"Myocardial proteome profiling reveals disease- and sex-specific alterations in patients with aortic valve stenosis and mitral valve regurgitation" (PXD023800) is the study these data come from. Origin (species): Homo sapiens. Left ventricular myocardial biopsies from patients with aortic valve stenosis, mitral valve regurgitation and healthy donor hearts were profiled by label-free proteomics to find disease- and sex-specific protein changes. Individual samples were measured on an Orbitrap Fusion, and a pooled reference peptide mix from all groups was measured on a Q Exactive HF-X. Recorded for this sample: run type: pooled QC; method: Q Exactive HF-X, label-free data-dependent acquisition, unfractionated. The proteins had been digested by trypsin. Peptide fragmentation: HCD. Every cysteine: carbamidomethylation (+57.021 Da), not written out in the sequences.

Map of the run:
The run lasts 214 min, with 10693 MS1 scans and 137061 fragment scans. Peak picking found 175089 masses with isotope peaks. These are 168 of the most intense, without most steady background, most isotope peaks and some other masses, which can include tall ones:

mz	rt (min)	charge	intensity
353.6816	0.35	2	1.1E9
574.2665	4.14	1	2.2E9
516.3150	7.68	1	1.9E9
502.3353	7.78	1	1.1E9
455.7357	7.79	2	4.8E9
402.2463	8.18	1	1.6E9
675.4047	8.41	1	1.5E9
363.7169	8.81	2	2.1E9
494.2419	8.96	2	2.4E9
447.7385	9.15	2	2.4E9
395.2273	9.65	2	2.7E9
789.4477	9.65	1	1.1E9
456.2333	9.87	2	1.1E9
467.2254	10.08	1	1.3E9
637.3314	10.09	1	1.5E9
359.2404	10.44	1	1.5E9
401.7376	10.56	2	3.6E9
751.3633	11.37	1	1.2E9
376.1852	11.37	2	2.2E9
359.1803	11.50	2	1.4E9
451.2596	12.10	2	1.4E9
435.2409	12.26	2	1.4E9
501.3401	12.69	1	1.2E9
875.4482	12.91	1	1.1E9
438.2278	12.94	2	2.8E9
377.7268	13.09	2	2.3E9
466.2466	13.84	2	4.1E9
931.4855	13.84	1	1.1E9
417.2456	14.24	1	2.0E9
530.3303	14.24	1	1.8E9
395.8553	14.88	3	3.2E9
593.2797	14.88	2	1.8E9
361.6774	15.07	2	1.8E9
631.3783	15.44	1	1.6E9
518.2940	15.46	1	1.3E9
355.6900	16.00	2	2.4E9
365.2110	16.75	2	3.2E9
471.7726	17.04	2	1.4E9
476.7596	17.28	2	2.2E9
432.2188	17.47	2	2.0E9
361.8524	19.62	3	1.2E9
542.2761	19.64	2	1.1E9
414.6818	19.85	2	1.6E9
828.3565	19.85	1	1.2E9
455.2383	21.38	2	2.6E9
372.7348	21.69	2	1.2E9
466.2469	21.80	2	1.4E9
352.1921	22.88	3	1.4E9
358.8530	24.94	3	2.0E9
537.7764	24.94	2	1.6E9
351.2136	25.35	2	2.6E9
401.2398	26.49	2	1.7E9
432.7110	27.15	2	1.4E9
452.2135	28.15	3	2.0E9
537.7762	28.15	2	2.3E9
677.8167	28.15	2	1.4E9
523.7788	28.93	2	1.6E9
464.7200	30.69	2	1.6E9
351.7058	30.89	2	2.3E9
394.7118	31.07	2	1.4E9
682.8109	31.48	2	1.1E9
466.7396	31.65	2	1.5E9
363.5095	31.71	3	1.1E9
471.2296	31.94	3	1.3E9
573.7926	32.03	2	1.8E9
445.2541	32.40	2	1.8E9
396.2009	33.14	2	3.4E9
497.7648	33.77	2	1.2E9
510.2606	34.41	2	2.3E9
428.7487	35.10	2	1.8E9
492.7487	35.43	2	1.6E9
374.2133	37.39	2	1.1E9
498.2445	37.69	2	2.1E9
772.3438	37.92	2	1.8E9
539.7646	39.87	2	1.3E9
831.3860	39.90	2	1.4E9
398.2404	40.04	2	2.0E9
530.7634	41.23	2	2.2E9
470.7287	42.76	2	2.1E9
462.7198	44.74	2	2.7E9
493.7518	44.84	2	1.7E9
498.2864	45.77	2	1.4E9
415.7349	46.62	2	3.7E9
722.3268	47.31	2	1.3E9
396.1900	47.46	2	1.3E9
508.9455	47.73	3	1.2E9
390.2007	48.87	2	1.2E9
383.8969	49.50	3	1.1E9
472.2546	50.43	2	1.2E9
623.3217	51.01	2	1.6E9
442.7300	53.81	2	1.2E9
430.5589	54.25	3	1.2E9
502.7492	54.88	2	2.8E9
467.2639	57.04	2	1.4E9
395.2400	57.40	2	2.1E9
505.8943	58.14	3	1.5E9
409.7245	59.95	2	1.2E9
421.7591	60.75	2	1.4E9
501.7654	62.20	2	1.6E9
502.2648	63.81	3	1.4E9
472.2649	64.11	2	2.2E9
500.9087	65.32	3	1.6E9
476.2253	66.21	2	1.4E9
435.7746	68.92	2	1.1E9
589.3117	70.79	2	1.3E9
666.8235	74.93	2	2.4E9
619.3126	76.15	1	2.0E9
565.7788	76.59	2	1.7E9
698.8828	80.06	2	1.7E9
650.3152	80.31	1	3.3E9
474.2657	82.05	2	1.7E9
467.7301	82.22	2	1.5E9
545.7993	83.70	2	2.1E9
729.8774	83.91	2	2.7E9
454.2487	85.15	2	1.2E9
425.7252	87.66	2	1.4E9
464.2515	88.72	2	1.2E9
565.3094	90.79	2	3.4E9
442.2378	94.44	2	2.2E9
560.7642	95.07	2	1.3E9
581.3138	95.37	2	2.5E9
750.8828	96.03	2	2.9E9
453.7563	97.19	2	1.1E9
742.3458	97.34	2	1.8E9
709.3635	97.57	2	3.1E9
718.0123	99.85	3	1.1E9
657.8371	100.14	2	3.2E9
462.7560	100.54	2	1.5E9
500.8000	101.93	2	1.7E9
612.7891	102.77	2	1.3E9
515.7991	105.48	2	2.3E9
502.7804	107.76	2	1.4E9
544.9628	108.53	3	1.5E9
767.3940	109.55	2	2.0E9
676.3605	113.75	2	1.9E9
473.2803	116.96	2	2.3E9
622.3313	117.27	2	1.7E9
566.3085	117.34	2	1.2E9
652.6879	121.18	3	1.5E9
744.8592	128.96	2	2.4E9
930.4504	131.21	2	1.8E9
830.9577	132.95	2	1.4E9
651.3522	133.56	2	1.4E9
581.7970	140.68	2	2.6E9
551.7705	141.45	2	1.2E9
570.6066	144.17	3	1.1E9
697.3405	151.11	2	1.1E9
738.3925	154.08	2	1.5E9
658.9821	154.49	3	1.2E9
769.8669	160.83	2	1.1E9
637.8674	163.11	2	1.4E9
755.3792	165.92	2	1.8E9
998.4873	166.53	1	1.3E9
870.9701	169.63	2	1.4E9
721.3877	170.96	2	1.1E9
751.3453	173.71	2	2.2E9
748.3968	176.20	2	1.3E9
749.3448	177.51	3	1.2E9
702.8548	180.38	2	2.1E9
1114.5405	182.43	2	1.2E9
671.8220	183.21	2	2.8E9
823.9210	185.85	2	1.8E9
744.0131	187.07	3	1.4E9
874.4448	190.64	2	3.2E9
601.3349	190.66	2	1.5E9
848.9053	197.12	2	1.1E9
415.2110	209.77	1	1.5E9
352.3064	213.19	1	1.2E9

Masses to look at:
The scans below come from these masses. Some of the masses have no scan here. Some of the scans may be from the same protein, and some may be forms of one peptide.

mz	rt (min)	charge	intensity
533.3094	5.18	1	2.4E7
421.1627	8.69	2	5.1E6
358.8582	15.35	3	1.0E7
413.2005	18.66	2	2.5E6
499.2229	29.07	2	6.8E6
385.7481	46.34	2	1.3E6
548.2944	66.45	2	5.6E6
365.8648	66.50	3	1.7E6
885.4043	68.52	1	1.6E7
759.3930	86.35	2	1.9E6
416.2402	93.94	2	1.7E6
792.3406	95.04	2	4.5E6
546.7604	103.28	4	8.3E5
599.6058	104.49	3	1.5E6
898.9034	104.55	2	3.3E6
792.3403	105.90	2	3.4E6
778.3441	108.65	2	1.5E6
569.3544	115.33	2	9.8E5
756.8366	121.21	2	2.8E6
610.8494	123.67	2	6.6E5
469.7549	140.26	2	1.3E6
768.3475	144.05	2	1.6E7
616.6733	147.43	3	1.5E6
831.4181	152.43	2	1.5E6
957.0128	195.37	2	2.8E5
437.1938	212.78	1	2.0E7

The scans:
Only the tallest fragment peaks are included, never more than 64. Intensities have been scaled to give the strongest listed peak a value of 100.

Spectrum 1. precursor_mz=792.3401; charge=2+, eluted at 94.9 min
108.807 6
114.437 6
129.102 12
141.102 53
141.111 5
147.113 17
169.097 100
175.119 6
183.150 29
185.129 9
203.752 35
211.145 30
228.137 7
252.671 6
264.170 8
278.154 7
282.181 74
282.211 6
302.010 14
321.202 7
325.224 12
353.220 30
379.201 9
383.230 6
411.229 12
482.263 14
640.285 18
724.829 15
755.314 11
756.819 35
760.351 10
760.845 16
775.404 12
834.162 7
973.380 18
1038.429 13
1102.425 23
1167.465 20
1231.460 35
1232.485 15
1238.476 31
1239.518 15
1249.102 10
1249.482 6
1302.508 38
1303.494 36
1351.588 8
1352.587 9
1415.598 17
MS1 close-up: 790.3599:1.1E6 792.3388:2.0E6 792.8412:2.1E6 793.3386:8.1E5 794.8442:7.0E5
Plausible peptides:
- APLAEEW[Dioxidation]DNM[Oxidation]TMK (90%)
Annotated peaks: {"y1+": 147.113, "y2+": 278.154, "y3+": 379.201, "y5+": 640.285, "y6+": 755.314, "y7+": 973.380, "y8+": 1102.425, "y9+": 1231.460, "y10+": 1302.508, "y11+": 1415.598, "y12++": 756.819, "b2+": 169.097, "b3+": 282.181, "b4+": 353.220, "b5+": 482.263, "y1-H2O+": 129.102, "y8-CH4SO+": 1038.429, "y9-CH4SO+": 1167.465, "y11-CH4SO+": 1351.588, "y12-CH4SO++": 724.829, "b3-H2O+": 264.170, "a2+": 141.102, "a4+": 325.224, "int PL-CO": 183.150, "int LA": 185.129, "int PL": 211.145, "int PLAE": 411.229, "y11-CH4SO+ isotope": 1352.587}

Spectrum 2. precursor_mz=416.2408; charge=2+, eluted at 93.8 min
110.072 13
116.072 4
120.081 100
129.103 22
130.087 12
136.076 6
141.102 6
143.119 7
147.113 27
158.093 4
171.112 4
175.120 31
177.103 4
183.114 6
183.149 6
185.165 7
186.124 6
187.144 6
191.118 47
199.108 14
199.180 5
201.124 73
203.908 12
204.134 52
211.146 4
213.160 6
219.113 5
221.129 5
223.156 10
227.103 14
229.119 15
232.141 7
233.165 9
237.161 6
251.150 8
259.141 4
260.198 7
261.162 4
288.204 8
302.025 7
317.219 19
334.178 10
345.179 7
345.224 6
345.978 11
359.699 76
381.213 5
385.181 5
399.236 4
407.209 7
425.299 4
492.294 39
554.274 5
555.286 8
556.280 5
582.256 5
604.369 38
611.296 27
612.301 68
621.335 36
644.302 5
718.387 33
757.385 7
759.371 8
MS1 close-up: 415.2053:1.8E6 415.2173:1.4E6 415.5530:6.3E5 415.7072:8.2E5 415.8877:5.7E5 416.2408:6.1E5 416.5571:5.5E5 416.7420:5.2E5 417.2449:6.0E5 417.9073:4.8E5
Plausible peptides:
- IPEFIGR (90%)
- LPEFIGR (10%)
The I/L forms fit the peaks equally well.
Annotated peaks for the leading candidate: {"y1+": 175.120, "y2+": 232.141, "y3+": 345.224, "y4+": 492.294, "y5+": 621.335, "y6+": 718.387, "y6++": 359.699, "b2+": 211.146, "y1-NH3+": 158.093, "a2+": 183.149, "imm F": 120.081}

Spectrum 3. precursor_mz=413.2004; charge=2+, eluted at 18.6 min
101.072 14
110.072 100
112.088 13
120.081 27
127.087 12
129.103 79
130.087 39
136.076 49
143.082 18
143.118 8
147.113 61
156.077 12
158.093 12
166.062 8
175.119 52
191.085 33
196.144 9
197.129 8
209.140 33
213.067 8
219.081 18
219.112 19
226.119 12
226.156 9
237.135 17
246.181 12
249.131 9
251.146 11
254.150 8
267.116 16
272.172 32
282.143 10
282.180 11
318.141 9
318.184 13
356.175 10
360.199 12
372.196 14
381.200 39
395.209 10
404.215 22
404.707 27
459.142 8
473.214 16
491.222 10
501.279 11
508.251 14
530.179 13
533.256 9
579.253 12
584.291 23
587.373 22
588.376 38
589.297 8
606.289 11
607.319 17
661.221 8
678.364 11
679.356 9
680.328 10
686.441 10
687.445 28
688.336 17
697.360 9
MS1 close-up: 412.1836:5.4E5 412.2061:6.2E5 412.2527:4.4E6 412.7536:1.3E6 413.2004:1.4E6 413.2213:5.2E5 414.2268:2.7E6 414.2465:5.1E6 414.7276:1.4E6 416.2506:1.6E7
Plausible peptides:
- M[Oxidation]AVW[Trp->Kynurenin]GNK (90%)
Annotated peaks: {"y1+": 147.113, "y4+": 508.251, "y5+": 607.319, "y6+": 678.364, "b2+": 219.081, "y1-H2O+": 129.103, "y1-NH3+": 130.087, "y4-NH3+": 491.222, "b3-CH4SO+": 254.150, "a2+": 191.085, "precursor-CH4SO++": 381.200}

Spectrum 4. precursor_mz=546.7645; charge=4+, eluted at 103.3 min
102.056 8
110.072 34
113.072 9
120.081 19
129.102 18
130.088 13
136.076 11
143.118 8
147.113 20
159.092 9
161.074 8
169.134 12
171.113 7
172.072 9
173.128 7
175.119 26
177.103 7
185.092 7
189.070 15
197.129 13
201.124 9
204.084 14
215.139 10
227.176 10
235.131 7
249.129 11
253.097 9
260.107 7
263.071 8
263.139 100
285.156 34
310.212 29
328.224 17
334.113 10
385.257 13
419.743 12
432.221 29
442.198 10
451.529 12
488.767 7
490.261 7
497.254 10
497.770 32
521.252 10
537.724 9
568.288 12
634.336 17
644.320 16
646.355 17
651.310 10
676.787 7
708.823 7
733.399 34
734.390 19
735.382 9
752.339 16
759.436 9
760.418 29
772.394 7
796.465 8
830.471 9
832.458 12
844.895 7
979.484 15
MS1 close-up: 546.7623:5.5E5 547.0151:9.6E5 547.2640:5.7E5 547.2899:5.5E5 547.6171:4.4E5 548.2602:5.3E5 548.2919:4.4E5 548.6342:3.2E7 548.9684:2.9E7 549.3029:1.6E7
Plausible peptides:
- PVYHALSDCGDHVVIMNTR (99%)
Annotated peaks: {"y1+": 175.119, "y4+": 521.252, "y5+": 634.336, "y6+": 733.399, "y11++": 651.310, "y12++": 708.823, "y13++": 752.339, "b2+": 197.129, "b4+": 497.254, "b4++": 249.129, "b5+": 568.288, "b12++": 676.787, "b12+++": 451.529, "a2+": 169.134, "imm H": 110.072, "imm Y": 136.076}

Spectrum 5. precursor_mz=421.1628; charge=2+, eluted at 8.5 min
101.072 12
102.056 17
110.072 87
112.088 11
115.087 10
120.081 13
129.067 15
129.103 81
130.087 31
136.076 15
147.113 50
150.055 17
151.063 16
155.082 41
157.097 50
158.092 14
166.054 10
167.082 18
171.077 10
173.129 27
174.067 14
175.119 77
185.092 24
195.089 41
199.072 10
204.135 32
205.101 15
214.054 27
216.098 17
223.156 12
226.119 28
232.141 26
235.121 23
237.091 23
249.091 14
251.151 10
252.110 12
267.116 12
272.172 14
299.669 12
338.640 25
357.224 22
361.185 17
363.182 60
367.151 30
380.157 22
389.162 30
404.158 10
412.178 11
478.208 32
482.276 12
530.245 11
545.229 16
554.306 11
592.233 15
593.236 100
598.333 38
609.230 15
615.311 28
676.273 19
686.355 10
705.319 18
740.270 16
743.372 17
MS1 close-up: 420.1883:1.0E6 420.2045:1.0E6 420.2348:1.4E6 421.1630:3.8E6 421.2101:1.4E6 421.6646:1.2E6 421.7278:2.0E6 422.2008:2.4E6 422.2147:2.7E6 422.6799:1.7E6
Plausible peptides:
- TM[Oxidation]DDMGR (99%)
Annotated peaks: {"y1+": 175.119, "y2+": 232.141, "y3+": 363.182, "y4+": 478.208, "y5+": 593.236, "y6+": 740.270, "b2+": 249.091, "y1-NH3+": 158.092, "y6-CH4SO+": 676.273, "b2-CH4SO+": 185.092, "precursor-CH4SO++": 389.162, "imm R-NH3": 112.088}

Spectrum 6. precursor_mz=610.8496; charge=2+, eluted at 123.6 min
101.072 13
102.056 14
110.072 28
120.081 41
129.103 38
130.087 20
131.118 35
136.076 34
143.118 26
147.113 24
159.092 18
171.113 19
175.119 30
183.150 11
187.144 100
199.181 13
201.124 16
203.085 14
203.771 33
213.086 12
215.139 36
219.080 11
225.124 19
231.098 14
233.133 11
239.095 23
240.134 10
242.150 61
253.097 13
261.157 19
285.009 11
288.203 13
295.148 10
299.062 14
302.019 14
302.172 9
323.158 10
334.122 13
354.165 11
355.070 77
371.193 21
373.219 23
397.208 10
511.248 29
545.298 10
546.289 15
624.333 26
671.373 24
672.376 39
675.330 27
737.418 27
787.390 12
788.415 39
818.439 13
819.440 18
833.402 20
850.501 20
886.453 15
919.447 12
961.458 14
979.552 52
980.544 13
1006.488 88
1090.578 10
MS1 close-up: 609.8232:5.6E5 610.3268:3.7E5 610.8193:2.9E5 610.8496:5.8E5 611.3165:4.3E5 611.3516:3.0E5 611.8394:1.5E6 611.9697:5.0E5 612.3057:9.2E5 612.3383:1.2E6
Plausible peptides:
- LQELILSYNK (99%)
Annotated peaks: {"y1+": 147.113, "y2+": 261.157, "y4+": 511.248, "y5+": 624.333, "y6+": 737.418, "y7+": 850.501, "y8+": 979.552, "b2+": 242.150, "b3+": 371.193, "y1-H2O+": 129.103, "y1-NH3+": 130.087, "y9-NH3+": 1090.578, "y9-H2O++": 545.298, "b2-NH3+": 225.124, "b3-NH3+": 354.165, "imm Q": 101.072, "imm E": 102.056, "imm Y": 136.076}
Probably co-isolated: TLSMIEEEIR [z=2] - y1+ 175.119, b2+ 215.139, y2+ 288.203, b3+ 302.172, y4+ 546.289, y5+ 675.330, y6+ 788.415, y8+ 1006.488

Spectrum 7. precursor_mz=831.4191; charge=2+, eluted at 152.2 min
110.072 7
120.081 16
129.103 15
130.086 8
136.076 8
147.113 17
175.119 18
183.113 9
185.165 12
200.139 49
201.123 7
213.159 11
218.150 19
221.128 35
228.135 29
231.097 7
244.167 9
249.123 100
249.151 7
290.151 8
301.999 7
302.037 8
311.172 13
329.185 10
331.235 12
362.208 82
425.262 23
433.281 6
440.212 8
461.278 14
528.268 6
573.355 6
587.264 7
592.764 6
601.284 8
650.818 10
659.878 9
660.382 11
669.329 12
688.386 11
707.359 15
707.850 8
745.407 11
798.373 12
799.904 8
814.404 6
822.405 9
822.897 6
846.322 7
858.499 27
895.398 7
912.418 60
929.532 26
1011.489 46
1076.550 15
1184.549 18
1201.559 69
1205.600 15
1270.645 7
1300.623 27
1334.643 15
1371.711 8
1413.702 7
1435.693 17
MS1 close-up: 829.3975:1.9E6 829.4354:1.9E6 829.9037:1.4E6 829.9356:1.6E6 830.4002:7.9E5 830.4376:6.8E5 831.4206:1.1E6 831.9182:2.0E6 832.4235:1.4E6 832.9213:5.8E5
Plausible peptides:
- TFLVW[Trp->Kynurenin]VNEEDHLR (90%)
Annotated peaks: {"y1+": 175.119, "y3+": 425.262, "y5+": 669.329, "y6+": 798.373, "y7+": 912.418, "y8+": 1011.489, "y9+": 1201.559, "y9++": 601.284, "y10+": 1300.623, "y10++": 650.818, "y11+": 1413.702, "y11++": 707.359, "b2+": 249.123, "b3+": 362.208, "b4+": 461.278, "y7-NH3+": 895.398, "a2+": 221.128, "a4+": 433.281, "precursor-H2O++": 822.405, "precursor-NH3++": 822.897, "int LV-CO": 185.165, "int LV": 213.159, "int VW[Trp->Kynurenin]": 290.151, "imm H": 110.072, "imm F": 120.081}

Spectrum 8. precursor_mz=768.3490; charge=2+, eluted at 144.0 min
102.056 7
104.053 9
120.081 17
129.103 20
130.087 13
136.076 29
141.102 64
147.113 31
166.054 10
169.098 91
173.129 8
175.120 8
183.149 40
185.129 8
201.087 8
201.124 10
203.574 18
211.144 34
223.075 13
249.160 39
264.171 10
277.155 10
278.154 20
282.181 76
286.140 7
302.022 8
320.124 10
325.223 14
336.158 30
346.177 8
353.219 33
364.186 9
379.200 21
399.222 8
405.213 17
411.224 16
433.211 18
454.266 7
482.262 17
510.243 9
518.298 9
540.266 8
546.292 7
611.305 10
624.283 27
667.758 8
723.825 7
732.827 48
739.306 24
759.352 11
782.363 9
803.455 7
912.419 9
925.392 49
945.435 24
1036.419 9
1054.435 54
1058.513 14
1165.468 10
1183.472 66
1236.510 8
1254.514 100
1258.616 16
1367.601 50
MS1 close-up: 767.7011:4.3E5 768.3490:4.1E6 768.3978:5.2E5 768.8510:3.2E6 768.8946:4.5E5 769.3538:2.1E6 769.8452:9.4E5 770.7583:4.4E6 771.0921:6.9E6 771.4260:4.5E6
Relative to scan 1, the neutral mass is about 47.98 Da lighter. The peaks in common include that scan's b2+, b3+, b4+, b5+, y1+, y2+ and y3+. Moved by the same mass: scan 1's y7+ to 925.392, y8+ to 1054.435, y9+ to 1183.472, y10+ to 1254.514, y11+ to 1367.601.
Plausible peptides:
- APLAEEWDNMTMK (99%)
Annotated peaks: {"y1+": 147.113, "y2+": 278.154, "y3+": 379.200, "y4+": 510.243, "y5+": 624.283, "y6+": 739.306, "y7+": 925.392, "y8+": 1054.435, "y9+": 1183.472, "y10+": 1254.514, "y11+": 1367.601, "y12++": 732.827, "b2+": 169.098, "b3+": 282.181, "b4+": 353.219, "b5+": 482.262, "b6+": 611.305, "b8+": 912.419, "y1-H2O+": 129.103, "y1-NH3+": 130.087, "y8-H2O+": 1036.419, "y9-H2O+": 1165.468, "y10-H2O+": 1236.510, "y12-H2O++": 723.825, "b3-H2O+": 264.171, "a2+": 141.102, "a4+": 325.223, "a5+": 454.266, "int PL-CO": 183.149, "int LA": 185.129, "int AE": 201.087, "int PL": 211.144, "int PLAE": 411.224, "int PLAEE": 540.266, "imm E": 102.056, "imm M": 104.053}
Probably co-isolated: YISLIYTNYEAGK [z=2] - b2+ 277.155, b3+ 364.186, y7+ 782.363, y8+ 945.435, y9+ 1058.513

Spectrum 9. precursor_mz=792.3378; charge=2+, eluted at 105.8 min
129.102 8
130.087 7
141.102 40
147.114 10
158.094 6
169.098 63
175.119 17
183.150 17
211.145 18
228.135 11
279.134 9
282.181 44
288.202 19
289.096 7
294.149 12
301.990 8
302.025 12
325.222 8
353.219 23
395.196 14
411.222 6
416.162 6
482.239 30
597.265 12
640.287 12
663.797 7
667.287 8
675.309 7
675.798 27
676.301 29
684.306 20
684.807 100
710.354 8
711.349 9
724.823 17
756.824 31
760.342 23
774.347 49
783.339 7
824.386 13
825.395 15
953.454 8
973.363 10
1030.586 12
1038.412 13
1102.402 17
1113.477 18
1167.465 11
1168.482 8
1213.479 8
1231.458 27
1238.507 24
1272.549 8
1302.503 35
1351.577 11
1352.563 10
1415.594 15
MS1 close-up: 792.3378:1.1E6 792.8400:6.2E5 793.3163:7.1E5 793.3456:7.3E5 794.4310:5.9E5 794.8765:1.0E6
The same precursor as scan 1, but 11 min later. A modification may sit on another residue here, which would move the fragments between the two sites. Shared peaks include that scan's y1+, y5+, y7+, y8+, y9+, y10+, y11+ and y12++.
Plausible peptides:
- APLAEEW[Dioxidation]DNMTM[Oxidation]K (85%)
- something else (15%)
Annotated peaks: {"y1+": 147.114, "y2+": 294.149, "y3+": 395.196, "y5+": 640.287, "y7+": 973.363, "y8+": 1102.402, "y9+": 1231.458, "y10+": 1302.503, "y11+": 1415.594, "y12++": 756.824, "b2+": 169.098, "b3+": 282.181, "b4+": 353.219, "y1-H2O+": 129.102, "y1-NH3+": 130.087, "y9-CH4SO+": 1167.465, "y10-CH4SO+": 1238.507, "y12-CH4SO++": 724.823, "a2+": 141.102, "a4+": 325.222, "precursor-CH4SO++": 760.342, "precursor-H2O++": 783.339, "int PLAE": 411.222}

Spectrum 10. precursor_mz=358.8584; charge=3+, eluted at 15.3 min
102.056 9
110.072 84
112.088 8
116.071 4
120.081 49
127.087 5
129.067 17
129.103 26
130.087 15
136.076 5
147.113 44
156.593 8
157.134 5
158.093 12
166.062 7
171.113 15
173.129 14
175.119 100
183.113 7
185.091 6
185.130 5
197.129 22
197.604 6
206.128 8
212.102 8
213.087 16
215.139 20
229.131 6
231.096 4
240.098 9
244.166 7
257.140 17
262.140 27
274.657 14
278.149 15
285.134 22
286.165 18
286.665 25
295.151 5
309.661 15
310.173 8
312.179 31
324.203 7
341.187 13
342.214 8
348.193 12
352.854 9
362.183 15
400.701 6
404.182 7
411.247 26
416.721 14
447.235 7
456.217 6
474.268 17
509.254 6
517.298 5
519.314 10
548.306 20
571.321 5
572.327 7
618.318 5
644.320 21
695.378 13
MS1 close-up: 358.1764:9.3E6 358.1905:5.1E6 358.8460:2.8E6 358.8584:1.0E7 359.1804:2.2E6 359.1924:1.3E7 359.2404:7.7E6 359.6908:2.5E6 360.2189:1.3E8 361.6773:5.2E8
Plausible peptides:
- EIHFHVHR (99%)
Annotated peaks: {"y1+": 175.119, "y2+": 312.179, "y2++": 156.593, "y3+": 411.247, "y3++": 206.128, "y4+": 548.306, "y4++": 274.657, "y5+": 695.378, "y5++": 348.193, "y6++": 416.721, "y6+++": 278.149, "y1-NH3+": 158.093, "y2-NH3+": 295.151, "b3-H2O+": 362.183, "b4-H2O+": 509.254, "a1+": 102.056, "a2+": 215.139, "precursor-H2O+++": 352.854, "int HF-CO": 257.140, "int HF": 285.134, "imm H": 110.072, "imm R-NH3": 112.088, "imm F": 120.081}

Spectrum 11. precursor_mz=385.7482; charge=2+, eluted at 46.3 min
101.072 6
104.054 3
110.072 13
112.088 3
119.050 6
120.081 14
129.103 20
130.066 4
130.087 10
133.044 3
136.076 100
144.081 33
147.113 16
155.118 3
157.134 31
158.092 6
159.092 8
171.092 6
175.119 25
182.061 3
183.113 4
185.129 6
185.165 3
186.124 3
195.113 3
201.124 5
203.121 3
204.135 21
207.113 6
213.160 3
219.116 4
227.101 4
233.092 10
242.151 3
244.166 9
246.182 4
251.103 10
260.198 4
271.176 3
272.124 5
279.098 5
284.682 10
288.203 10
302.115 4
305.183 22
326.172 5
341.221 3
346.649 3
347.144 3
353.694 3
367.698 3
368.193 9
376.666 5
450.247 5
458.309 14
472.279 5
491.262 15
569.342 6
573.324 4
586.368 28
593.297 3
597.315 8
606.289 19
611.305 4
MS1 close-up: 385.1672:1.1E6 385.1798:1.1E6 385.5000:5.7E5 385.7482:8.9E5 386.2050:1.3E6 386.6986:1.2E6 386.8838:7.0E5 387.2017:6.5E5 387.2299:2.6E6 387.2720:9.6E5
Plausible peptides: no reliable match

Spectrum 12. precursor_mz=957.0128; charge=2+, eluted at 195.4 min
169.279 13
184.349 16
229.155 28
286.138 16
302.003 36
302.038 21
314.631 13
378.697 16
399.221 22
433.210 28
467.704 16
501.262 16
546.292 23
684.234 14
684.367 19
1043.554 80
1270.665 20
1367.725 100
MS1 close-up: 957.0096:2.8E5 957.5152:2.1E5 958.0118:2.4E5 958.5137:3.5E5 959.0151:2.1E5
Plausible peptides:
- LGLDFPNLPYLIDGTHK (90%)
Annotated peaks: {"y9+": 1043.554, "y11+": 1270.665, "y12+": 1367.725, "y12++": 684.367, "b4+": 399.221, "b5+": 546.292, "int GLD": 286.138}

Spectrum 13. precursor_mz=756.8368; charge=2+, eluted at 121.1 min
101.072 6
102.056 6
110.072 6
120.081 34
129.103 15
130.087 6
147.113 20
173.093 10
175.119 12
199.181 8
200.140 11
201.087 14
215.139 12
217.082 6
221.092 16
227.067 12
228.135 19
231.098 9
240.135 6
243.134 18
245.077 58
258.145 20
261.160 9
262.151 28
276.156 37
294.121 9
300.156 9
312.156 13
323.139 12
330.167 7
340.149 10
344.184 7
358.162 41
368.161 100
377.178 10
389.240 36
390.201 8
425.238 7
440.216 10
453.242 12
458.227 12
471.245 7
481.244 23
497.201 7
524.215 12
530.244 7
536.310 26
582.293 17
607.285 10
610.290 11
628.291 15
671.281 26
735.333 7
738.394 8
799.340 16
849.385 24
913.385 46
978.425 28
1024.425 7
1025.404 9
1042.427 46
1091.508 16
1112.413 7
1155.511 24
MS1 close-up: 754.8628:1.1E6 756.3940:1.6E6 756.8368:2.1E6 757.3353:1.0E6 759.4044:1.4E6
Plausible peptides:
- EDILENQFM[Oxidation]DSR (99%)
Annotated peaks: {"y1+": 175.119, "y2+": 262.151, "y3+": 377.178, "y4+": 524.215, "y5+": 671.281, "y6+": 799.340, "y7+": 913.385, "y8+": 1042.427, "y9+": 1155.511, "b2+": 245.077, "b3+": 358.162, "b4+": 471.245, "y5-CH4SO+": 607.285, "y7-CH4SO+": 849.385, "y8-CH4SO+": 978.425, "y8-H2O+": 1024.425, "y8-NH3+": 1025.404, "y9-CH4SO+": 1091.508, "b2-H2O+": 227.067, "b3-H2O+": 340.149, "a1+": 102.056, "a2+": 217.082, "a3+": 330.167, "imm Q": 101.072, "imm F": 120.081}

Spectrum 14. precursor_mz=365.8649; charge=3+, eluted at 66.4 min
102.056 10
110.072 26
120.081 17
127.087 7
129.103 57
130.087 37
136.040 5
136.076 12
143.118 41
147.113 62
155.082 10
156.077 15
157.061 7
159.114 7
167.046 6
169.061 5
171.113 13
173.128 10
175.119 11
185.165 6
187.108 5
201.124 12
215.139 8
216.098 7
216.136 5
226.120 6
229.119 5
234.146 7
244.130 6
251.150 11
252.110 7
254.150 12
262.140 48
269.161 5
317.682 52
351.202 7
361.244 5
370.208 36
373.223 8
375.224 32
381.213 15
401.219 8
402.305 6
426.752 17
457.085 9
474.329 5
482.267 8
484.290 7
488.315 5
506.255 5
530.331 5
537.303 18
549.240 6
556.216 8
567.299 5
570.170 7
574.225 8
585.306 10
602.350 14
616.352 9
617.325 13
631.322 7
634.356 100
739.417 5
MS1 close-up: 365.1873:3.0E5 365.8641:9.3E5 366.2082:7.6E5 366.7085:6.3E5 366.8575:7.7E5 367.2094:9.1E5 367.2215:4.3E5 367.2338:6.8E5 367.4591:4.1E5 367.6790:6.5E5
Plausible peptides:
- NELHNLLDK (99%)
Annotated peaks: {"y1+": 147.113, "y2+": 262.140, "y3+": 375.224, "y4+": 488.315, "y5+": 602.350, "y6+": 739.417, "y6++": 370.208, "y7++": 426.752, "y1-H2O+": 129.103, "y1-NH3+": 130.087, "y2-H2O+": 244.130, "y8-H2O++": 482.267, "a2+": 216.098, "imm E": 102.056, "imm H": 110.072}

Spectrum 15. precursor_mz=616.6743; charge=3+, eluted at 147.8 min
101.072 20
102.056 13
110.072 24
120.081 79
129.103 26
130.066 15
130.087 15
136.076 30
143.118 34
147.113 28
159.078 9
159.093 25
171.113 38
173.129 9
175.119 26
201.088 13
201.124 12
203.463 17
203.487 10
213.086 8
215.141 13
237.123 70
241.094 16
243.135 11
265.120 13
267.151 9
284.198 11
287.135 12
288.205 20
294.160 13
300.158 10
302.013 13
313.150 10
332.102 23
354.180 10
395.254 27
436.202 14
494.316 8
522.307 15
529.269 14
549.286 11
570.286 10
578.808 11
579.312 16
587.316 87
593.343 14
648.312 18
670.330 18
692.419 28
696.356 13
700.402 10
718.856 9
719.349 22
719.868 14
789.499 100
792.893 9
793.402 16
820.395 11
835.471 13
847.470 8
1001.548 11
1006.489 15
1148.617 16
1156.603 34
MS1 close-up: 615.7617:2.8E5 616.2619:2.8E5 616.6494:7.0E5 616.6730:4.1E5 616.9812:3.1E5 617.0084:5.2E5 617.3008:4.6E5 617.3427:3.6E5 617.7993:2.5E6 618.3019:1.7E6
Plausible peptides:
- VALLSHAPPDFLPNTQK (90%)
Annotated peaks: {"y1+": 147.113, "y5+": 587.316, "y5++": 294.160, "y6+": 700.402, "y7+": 847.470, "y10+": 1156.603, "y10++": 578.808, "b2+": 171.113, "b3+": 284.198, "b7+": 692.419, "b10+": 1001.548, "b11+": 1148.617, "y1-H2O+": 129.103, "y1-NH3+": 130.087, "y4-NH3++": 237.123, "y5-NH3+": 570.286, "a2+": 143.118, "int LS-CO": 173.129, "int LS": 201.124, "int PD": 213.086, "int PNT": 313.150, "imm Q": 101.072, "imm H": 110.072, "imm F": 120.081}

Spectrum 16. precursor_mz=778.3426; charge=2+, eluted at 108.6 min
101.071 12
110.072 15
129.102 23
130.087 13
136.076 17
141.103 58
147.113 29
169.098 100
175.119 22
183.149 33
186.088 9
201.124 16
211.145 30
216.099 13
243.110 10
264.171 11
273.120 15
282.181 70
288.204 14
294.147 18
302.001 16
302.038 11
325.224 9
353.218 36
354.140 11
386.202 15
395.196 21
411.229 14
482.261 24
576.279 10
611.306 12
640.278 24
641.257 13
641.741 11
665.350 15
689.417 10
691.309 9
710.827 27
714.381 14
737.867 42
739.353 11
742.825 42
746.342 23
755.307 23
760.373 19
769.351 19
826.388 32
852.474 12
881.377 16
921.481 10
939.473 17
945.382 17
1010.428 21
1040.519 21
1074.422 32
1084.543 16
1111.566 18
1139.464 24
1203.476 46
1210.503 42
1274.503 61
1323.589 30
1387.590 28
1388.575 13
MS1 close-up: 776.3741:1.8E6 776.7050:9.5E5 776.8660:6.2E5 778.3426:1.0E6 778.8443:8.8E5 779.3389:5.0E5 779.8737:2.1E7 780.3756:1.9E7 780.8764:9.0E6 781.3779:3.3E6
Relative to scan 8, the neutral mass is about 19.99 Da heavier. Shared peaks include that scan's b2+, b3+, b4+, b5+, b6+ and y1+. Shifted by that mass: scan 8's y7+ to 945.382, y8+ to 1074.422, y9+ to 1203.476, y10+ to 1274.503, y11+ to 1387.590.
Plausible peptides:
- APLAEEW[Trp->Kynurenin]DNMTM[Oxidation]K (90%)
Annotated peaks: {"y1+": 147.113, "y2+": 294.147, "y3+": 395.196, "y5+": 640.278, "y6+": 755.307, "y7+": 945.382, "y8+": 1074.422, "y9+": 1203.476, "y10+": 1274.503, "y11+": 1387.590, "y12++": 742.825, "b2+": 169.098, "b3+": 282.181, "b4+": 353.218, "b5+": 482.261, "b6+": 611.306, "y1-H2O+": 129.102, "y1-NH3+": 130.087, "y5-CH4SO+": 576.279, "y6-CH4SO+": 691.309, "y7-CH4SO+": 881.377, "y8-CH4SO+": 1010.428, "y9-CH4SO+": 1139.464, "y10-CH4SO+": 1210.503, "y11-CH4SO+": 1323.589, "y12-CH4SO++": 710.827, "b3-H2O+": 264.171, "a2+": 141.103, "a4+": 325.224, "precursor-CH4SO++": 746.342, "int PL-CO": 183.149, "int PL": 211.145}

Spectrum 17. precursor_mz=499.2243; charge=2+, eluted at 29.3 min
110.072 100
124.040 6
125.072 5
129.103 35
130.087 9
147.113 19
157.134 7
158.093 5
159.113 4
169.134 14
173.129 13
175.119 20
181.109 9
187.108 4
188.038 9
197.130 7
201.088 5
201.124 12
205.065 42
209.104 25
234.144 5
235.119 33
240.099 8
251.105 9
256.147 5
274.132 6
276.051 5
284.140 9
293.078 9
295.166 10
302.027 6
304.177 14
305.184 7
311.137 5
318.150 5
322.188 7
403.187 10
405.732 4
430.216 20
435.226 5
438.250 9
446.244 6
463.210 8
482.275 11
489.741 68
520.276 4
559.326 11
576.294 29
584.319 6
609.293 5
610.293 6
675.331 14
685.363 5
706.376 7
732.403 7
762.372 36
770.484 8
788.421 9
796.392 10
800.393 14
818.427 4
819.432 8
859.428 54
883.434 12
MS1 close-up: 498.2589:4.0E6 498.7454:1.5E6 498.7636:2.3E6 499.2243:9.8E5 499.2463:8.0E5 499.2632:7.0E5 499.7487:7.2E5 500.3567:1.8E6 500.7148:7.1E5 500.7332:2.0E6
Plausible peptides: unassigned

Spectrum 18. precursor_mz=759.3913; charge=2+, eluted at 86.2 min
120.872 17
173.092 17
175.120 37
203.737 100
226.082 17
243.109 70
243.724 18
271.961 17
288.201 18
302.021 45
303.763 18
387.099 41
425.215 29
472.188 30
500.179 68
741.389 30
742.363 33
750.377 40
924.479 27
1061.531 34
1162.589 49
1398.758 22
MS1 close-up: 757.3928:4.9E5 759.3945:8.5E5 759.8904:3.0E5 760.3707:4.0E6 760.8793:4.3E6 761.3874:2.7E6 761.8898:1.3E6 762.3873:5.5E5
Plausible peptides:
- NQITHTVSVFSER (90%)
Annotated peaks: {"y1+": 175.120, "y8+": 924.479, "y9+": 1061.531, "y10+": 1162.589, "b2+": 243.109, "b2-NH3+": 226.082, "precursor-H2O++": 750.377, "int HTVS": 425.215}

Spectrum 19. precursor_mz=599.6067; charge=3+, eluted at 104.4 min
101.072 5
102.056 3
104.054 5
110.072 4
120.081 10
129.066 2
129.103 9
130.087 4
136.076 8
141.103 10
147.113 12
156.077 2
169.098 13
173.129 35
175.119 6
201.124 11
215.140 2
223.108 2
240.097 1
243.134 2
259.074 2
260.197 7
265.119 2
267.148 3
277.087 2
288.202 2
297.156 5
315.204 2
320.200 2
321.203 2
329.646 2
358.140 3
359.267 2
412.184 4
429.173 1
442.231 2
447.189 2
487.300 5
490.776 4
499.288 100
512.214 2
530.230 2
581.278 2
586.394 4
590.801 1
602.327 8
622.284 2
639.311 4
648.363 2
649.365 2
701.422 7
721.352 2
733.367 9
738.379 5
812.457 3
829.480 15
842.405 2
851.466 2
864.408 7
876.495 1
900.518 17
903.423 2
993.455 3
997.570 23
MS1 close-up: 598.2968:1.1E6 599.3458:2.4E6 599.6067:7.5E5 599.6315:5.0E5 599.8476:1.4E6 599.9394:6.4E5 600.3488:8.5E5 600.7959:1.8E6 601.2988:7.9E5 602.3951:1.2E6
Plausible peptides:
- EM[Oxidation]VATQQEMMDAQLR (90%)
Annotated peaks: {"y1+": 175.119, "y2+": 288.202, "y4+": 487.300, "y5+": 602.327, "y6+": 733.367, "y7+": 864.408, "y8+": 993.455, "b2+": 277.087, "b4+": 447.189, "b2-H2O+": 259.074, "b3-H2O+": 358.140, "b5-H2O+": 530.230, "a1+": 102.056, "imm Q": 101.072, "imm M": 104.054}

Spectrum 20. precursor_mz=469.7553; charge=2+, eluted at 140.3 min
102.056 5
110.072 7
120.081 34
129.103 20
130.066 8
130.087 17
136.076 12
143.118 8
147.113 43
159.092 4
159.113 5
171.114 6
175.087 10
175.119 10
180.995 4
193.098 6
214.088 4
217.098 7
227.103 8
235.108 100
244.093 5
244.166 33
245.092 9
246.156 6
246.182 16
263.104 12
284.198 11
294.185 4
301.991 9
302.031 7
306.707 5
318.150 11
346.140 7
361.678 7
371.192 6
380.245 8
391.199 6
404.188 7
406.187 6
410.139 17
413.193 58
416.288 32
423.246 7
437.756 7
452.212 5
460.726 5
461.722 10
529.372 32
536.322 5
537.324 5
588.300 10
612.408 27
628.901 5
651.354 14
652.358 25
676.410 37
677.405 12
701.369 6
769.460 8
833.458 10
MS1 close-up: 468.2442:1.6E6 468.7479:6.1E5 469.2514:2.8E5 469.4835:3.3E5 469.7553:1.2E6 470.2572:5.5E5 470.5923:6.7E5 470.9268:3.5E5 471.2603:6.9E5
Plausible peptides:
- DFM[Oxidation]IGLVK (99%)
Annotated peaks: {"y1+": 147.113, "y2+": 246.182, "y4+": 416.288, "y5+": 529.372, "y6+": 676.410, "b2+": 263.104, "b3+": 410.139, "y1-H2O+": 129.103, "y1-NH3+": 130.087, "y6-CH4SO+": 612.408, "b2-H2O+": 245.092, "b3-CH4SO+": 346.140, "a2+": 235.108, "precursor-CH4SO++": 437.756, "int IG-CO": 143.118, "int IG": 171.114, "int IGL": 284.198, "int M[Oxidation]IG": 318.150, "imm F": 120.081}

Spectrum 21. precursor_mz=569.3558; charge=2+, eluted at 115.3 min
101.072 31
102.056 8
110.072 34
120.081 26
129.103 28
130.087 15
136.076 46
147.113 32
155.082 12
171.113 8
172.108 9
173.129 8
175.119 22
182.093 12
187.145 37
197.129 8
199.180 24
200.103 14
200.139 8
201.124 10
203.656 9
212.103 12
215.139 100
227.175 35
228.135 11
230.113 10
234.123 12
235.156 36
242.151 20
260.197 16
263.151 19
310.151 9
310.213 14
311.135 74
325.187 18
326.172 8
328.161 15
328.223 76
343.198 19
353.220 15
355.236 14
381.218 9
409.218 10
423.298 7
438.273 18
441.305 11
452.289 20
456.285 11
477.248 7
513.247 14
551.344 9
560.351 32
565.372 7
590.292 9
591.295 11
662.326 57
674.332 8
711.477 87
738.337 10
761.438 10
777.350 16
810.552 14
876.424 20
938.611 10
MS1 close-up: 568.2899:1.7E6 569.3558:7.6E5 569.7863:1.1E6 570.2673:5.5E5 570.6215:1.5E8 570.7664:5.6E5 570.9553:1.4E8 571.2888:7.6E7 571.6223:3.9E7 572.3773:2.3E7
Plausible peptides:
- QAQVPLAAVIK (99%)
Annotated peaks: {"y1+": 147.113, "y2+": 260.197, "y7+": 711.477, "y8+": 810.552, "y9+": 938.611, "b2+": 200.103, "b3+": 328.161, "y1-H2O+": 129.103, "y1-NH3+": 130.087, "b2-H2O+": 182.093, "b3-H2O+": 310.151, "b3-NH3+": 311.135, "b4-H2O+": 409.218, "b8-H2O+": 761.438, "a1+": 101.072, "a2+": 172.108, "precursor-H2O++": 560.351, "int AAV": 242.151, "int VPL": 310.213, "int QVP": 325.187, "int PLAA": 353.220, "int LAAV": 355.236, "int QVPL": 438.273, "int PLAAV": 452.289, "int PLAAVI": 565.372}

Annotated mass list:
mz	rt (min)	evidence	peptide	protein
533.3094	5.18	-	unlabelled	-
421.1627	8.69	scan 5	TM[Oxidation]DDMGR	MAOB
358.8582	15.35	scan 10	EIHFHVHR	LCLAT1
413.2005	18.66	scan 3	M[Oxidation]AVW[Trp->Kynurenin]GNK	GSTM2 (or a close relative)
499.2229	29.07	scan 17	unlabelled	-
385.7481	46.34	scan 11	unlabelled	-
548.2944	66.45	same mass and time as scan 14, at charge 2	NELHNLLDK	ARL8B (or a close relative)
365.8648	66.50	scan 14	NELHNLLDK	ARL8B (or a close relative)
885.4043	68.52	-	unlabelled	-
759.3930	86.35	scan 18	NQITHTVSVFSER	COL6A6
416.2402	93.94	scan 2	IPEFIGR	LRRC39 (or a close relative)
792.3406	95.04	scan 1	APLAEEW[Dioxidation]DNM[Oxidation]TMK	MAOB
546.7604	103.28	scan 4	PVYHALSDCGDHVVIMNTR	MRPL13
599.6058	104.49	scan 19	EM[Oxidation]VATQQEMMDAQLR	NDUFB7
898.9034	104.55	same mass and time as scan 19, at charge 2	EM[Oxidation]VATQQEMMDAQLR	NDUFB7
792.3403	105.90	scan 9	APLAEEW[Dioxidation]DNMTM[Oxidation]K	MAOB
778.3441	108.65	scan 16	APLAEEW[Trp->Kynurenin]DNMTM[Oxidation]K	MAOB
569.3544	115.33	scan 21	QAQVPLAAVIK	SEC24C
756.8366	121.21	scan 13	EDILENQFM[Oxidation]DSR	GSTM2
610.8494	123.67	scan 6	LQELILSYNK	LRRC39
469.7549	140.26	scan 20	DFM[Oxidation]IGLVK	COL6A6
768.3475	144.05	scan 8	APLAEEWDNMTMK	MAOB
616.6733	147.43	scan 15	VALLSHAPPDFLPNTQK	COL6A6
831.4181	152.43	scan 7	TFLVW[Trp->Kynurenin]VNEEDHLR	CKB
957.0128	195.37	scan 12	LGLDFPNLPYLIDGTHK	GSTM2
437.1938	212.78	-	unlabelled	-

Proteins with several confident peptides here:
- Scans 1, 5, 8, 9 and 16: 2 peptides of Amine oxidase [flavin-containing] B (MAOB, P27338). These scans cover residues 121-127 and 137-149 of its 520 residues.
- Scans 2 and 6: 2 peptides of Leucine-rich repeat-containing protein 39 (LRRC39, Q96DD0). These scans cover residues 98-104 and 131-140 of its 335 residues. 1 of the peptides could also come from a close relative.
- Scans 3, 12 and 13: 3 peptides of Glutathione S-transferase Mu 2 (GSTM2, P28161). These scans cover residues 53-69, 97-108 and 212-218 of its 218 residues. 1 of the peptides could also come from a close relative.
- Scans 15, 18 and 20: 3 peptides of Collagen alpha-6(VI) chain (COL6A6, A6NMZ7). These scans cover residues 409-421, 830-837 and 2010-2026 of its 2263 residues.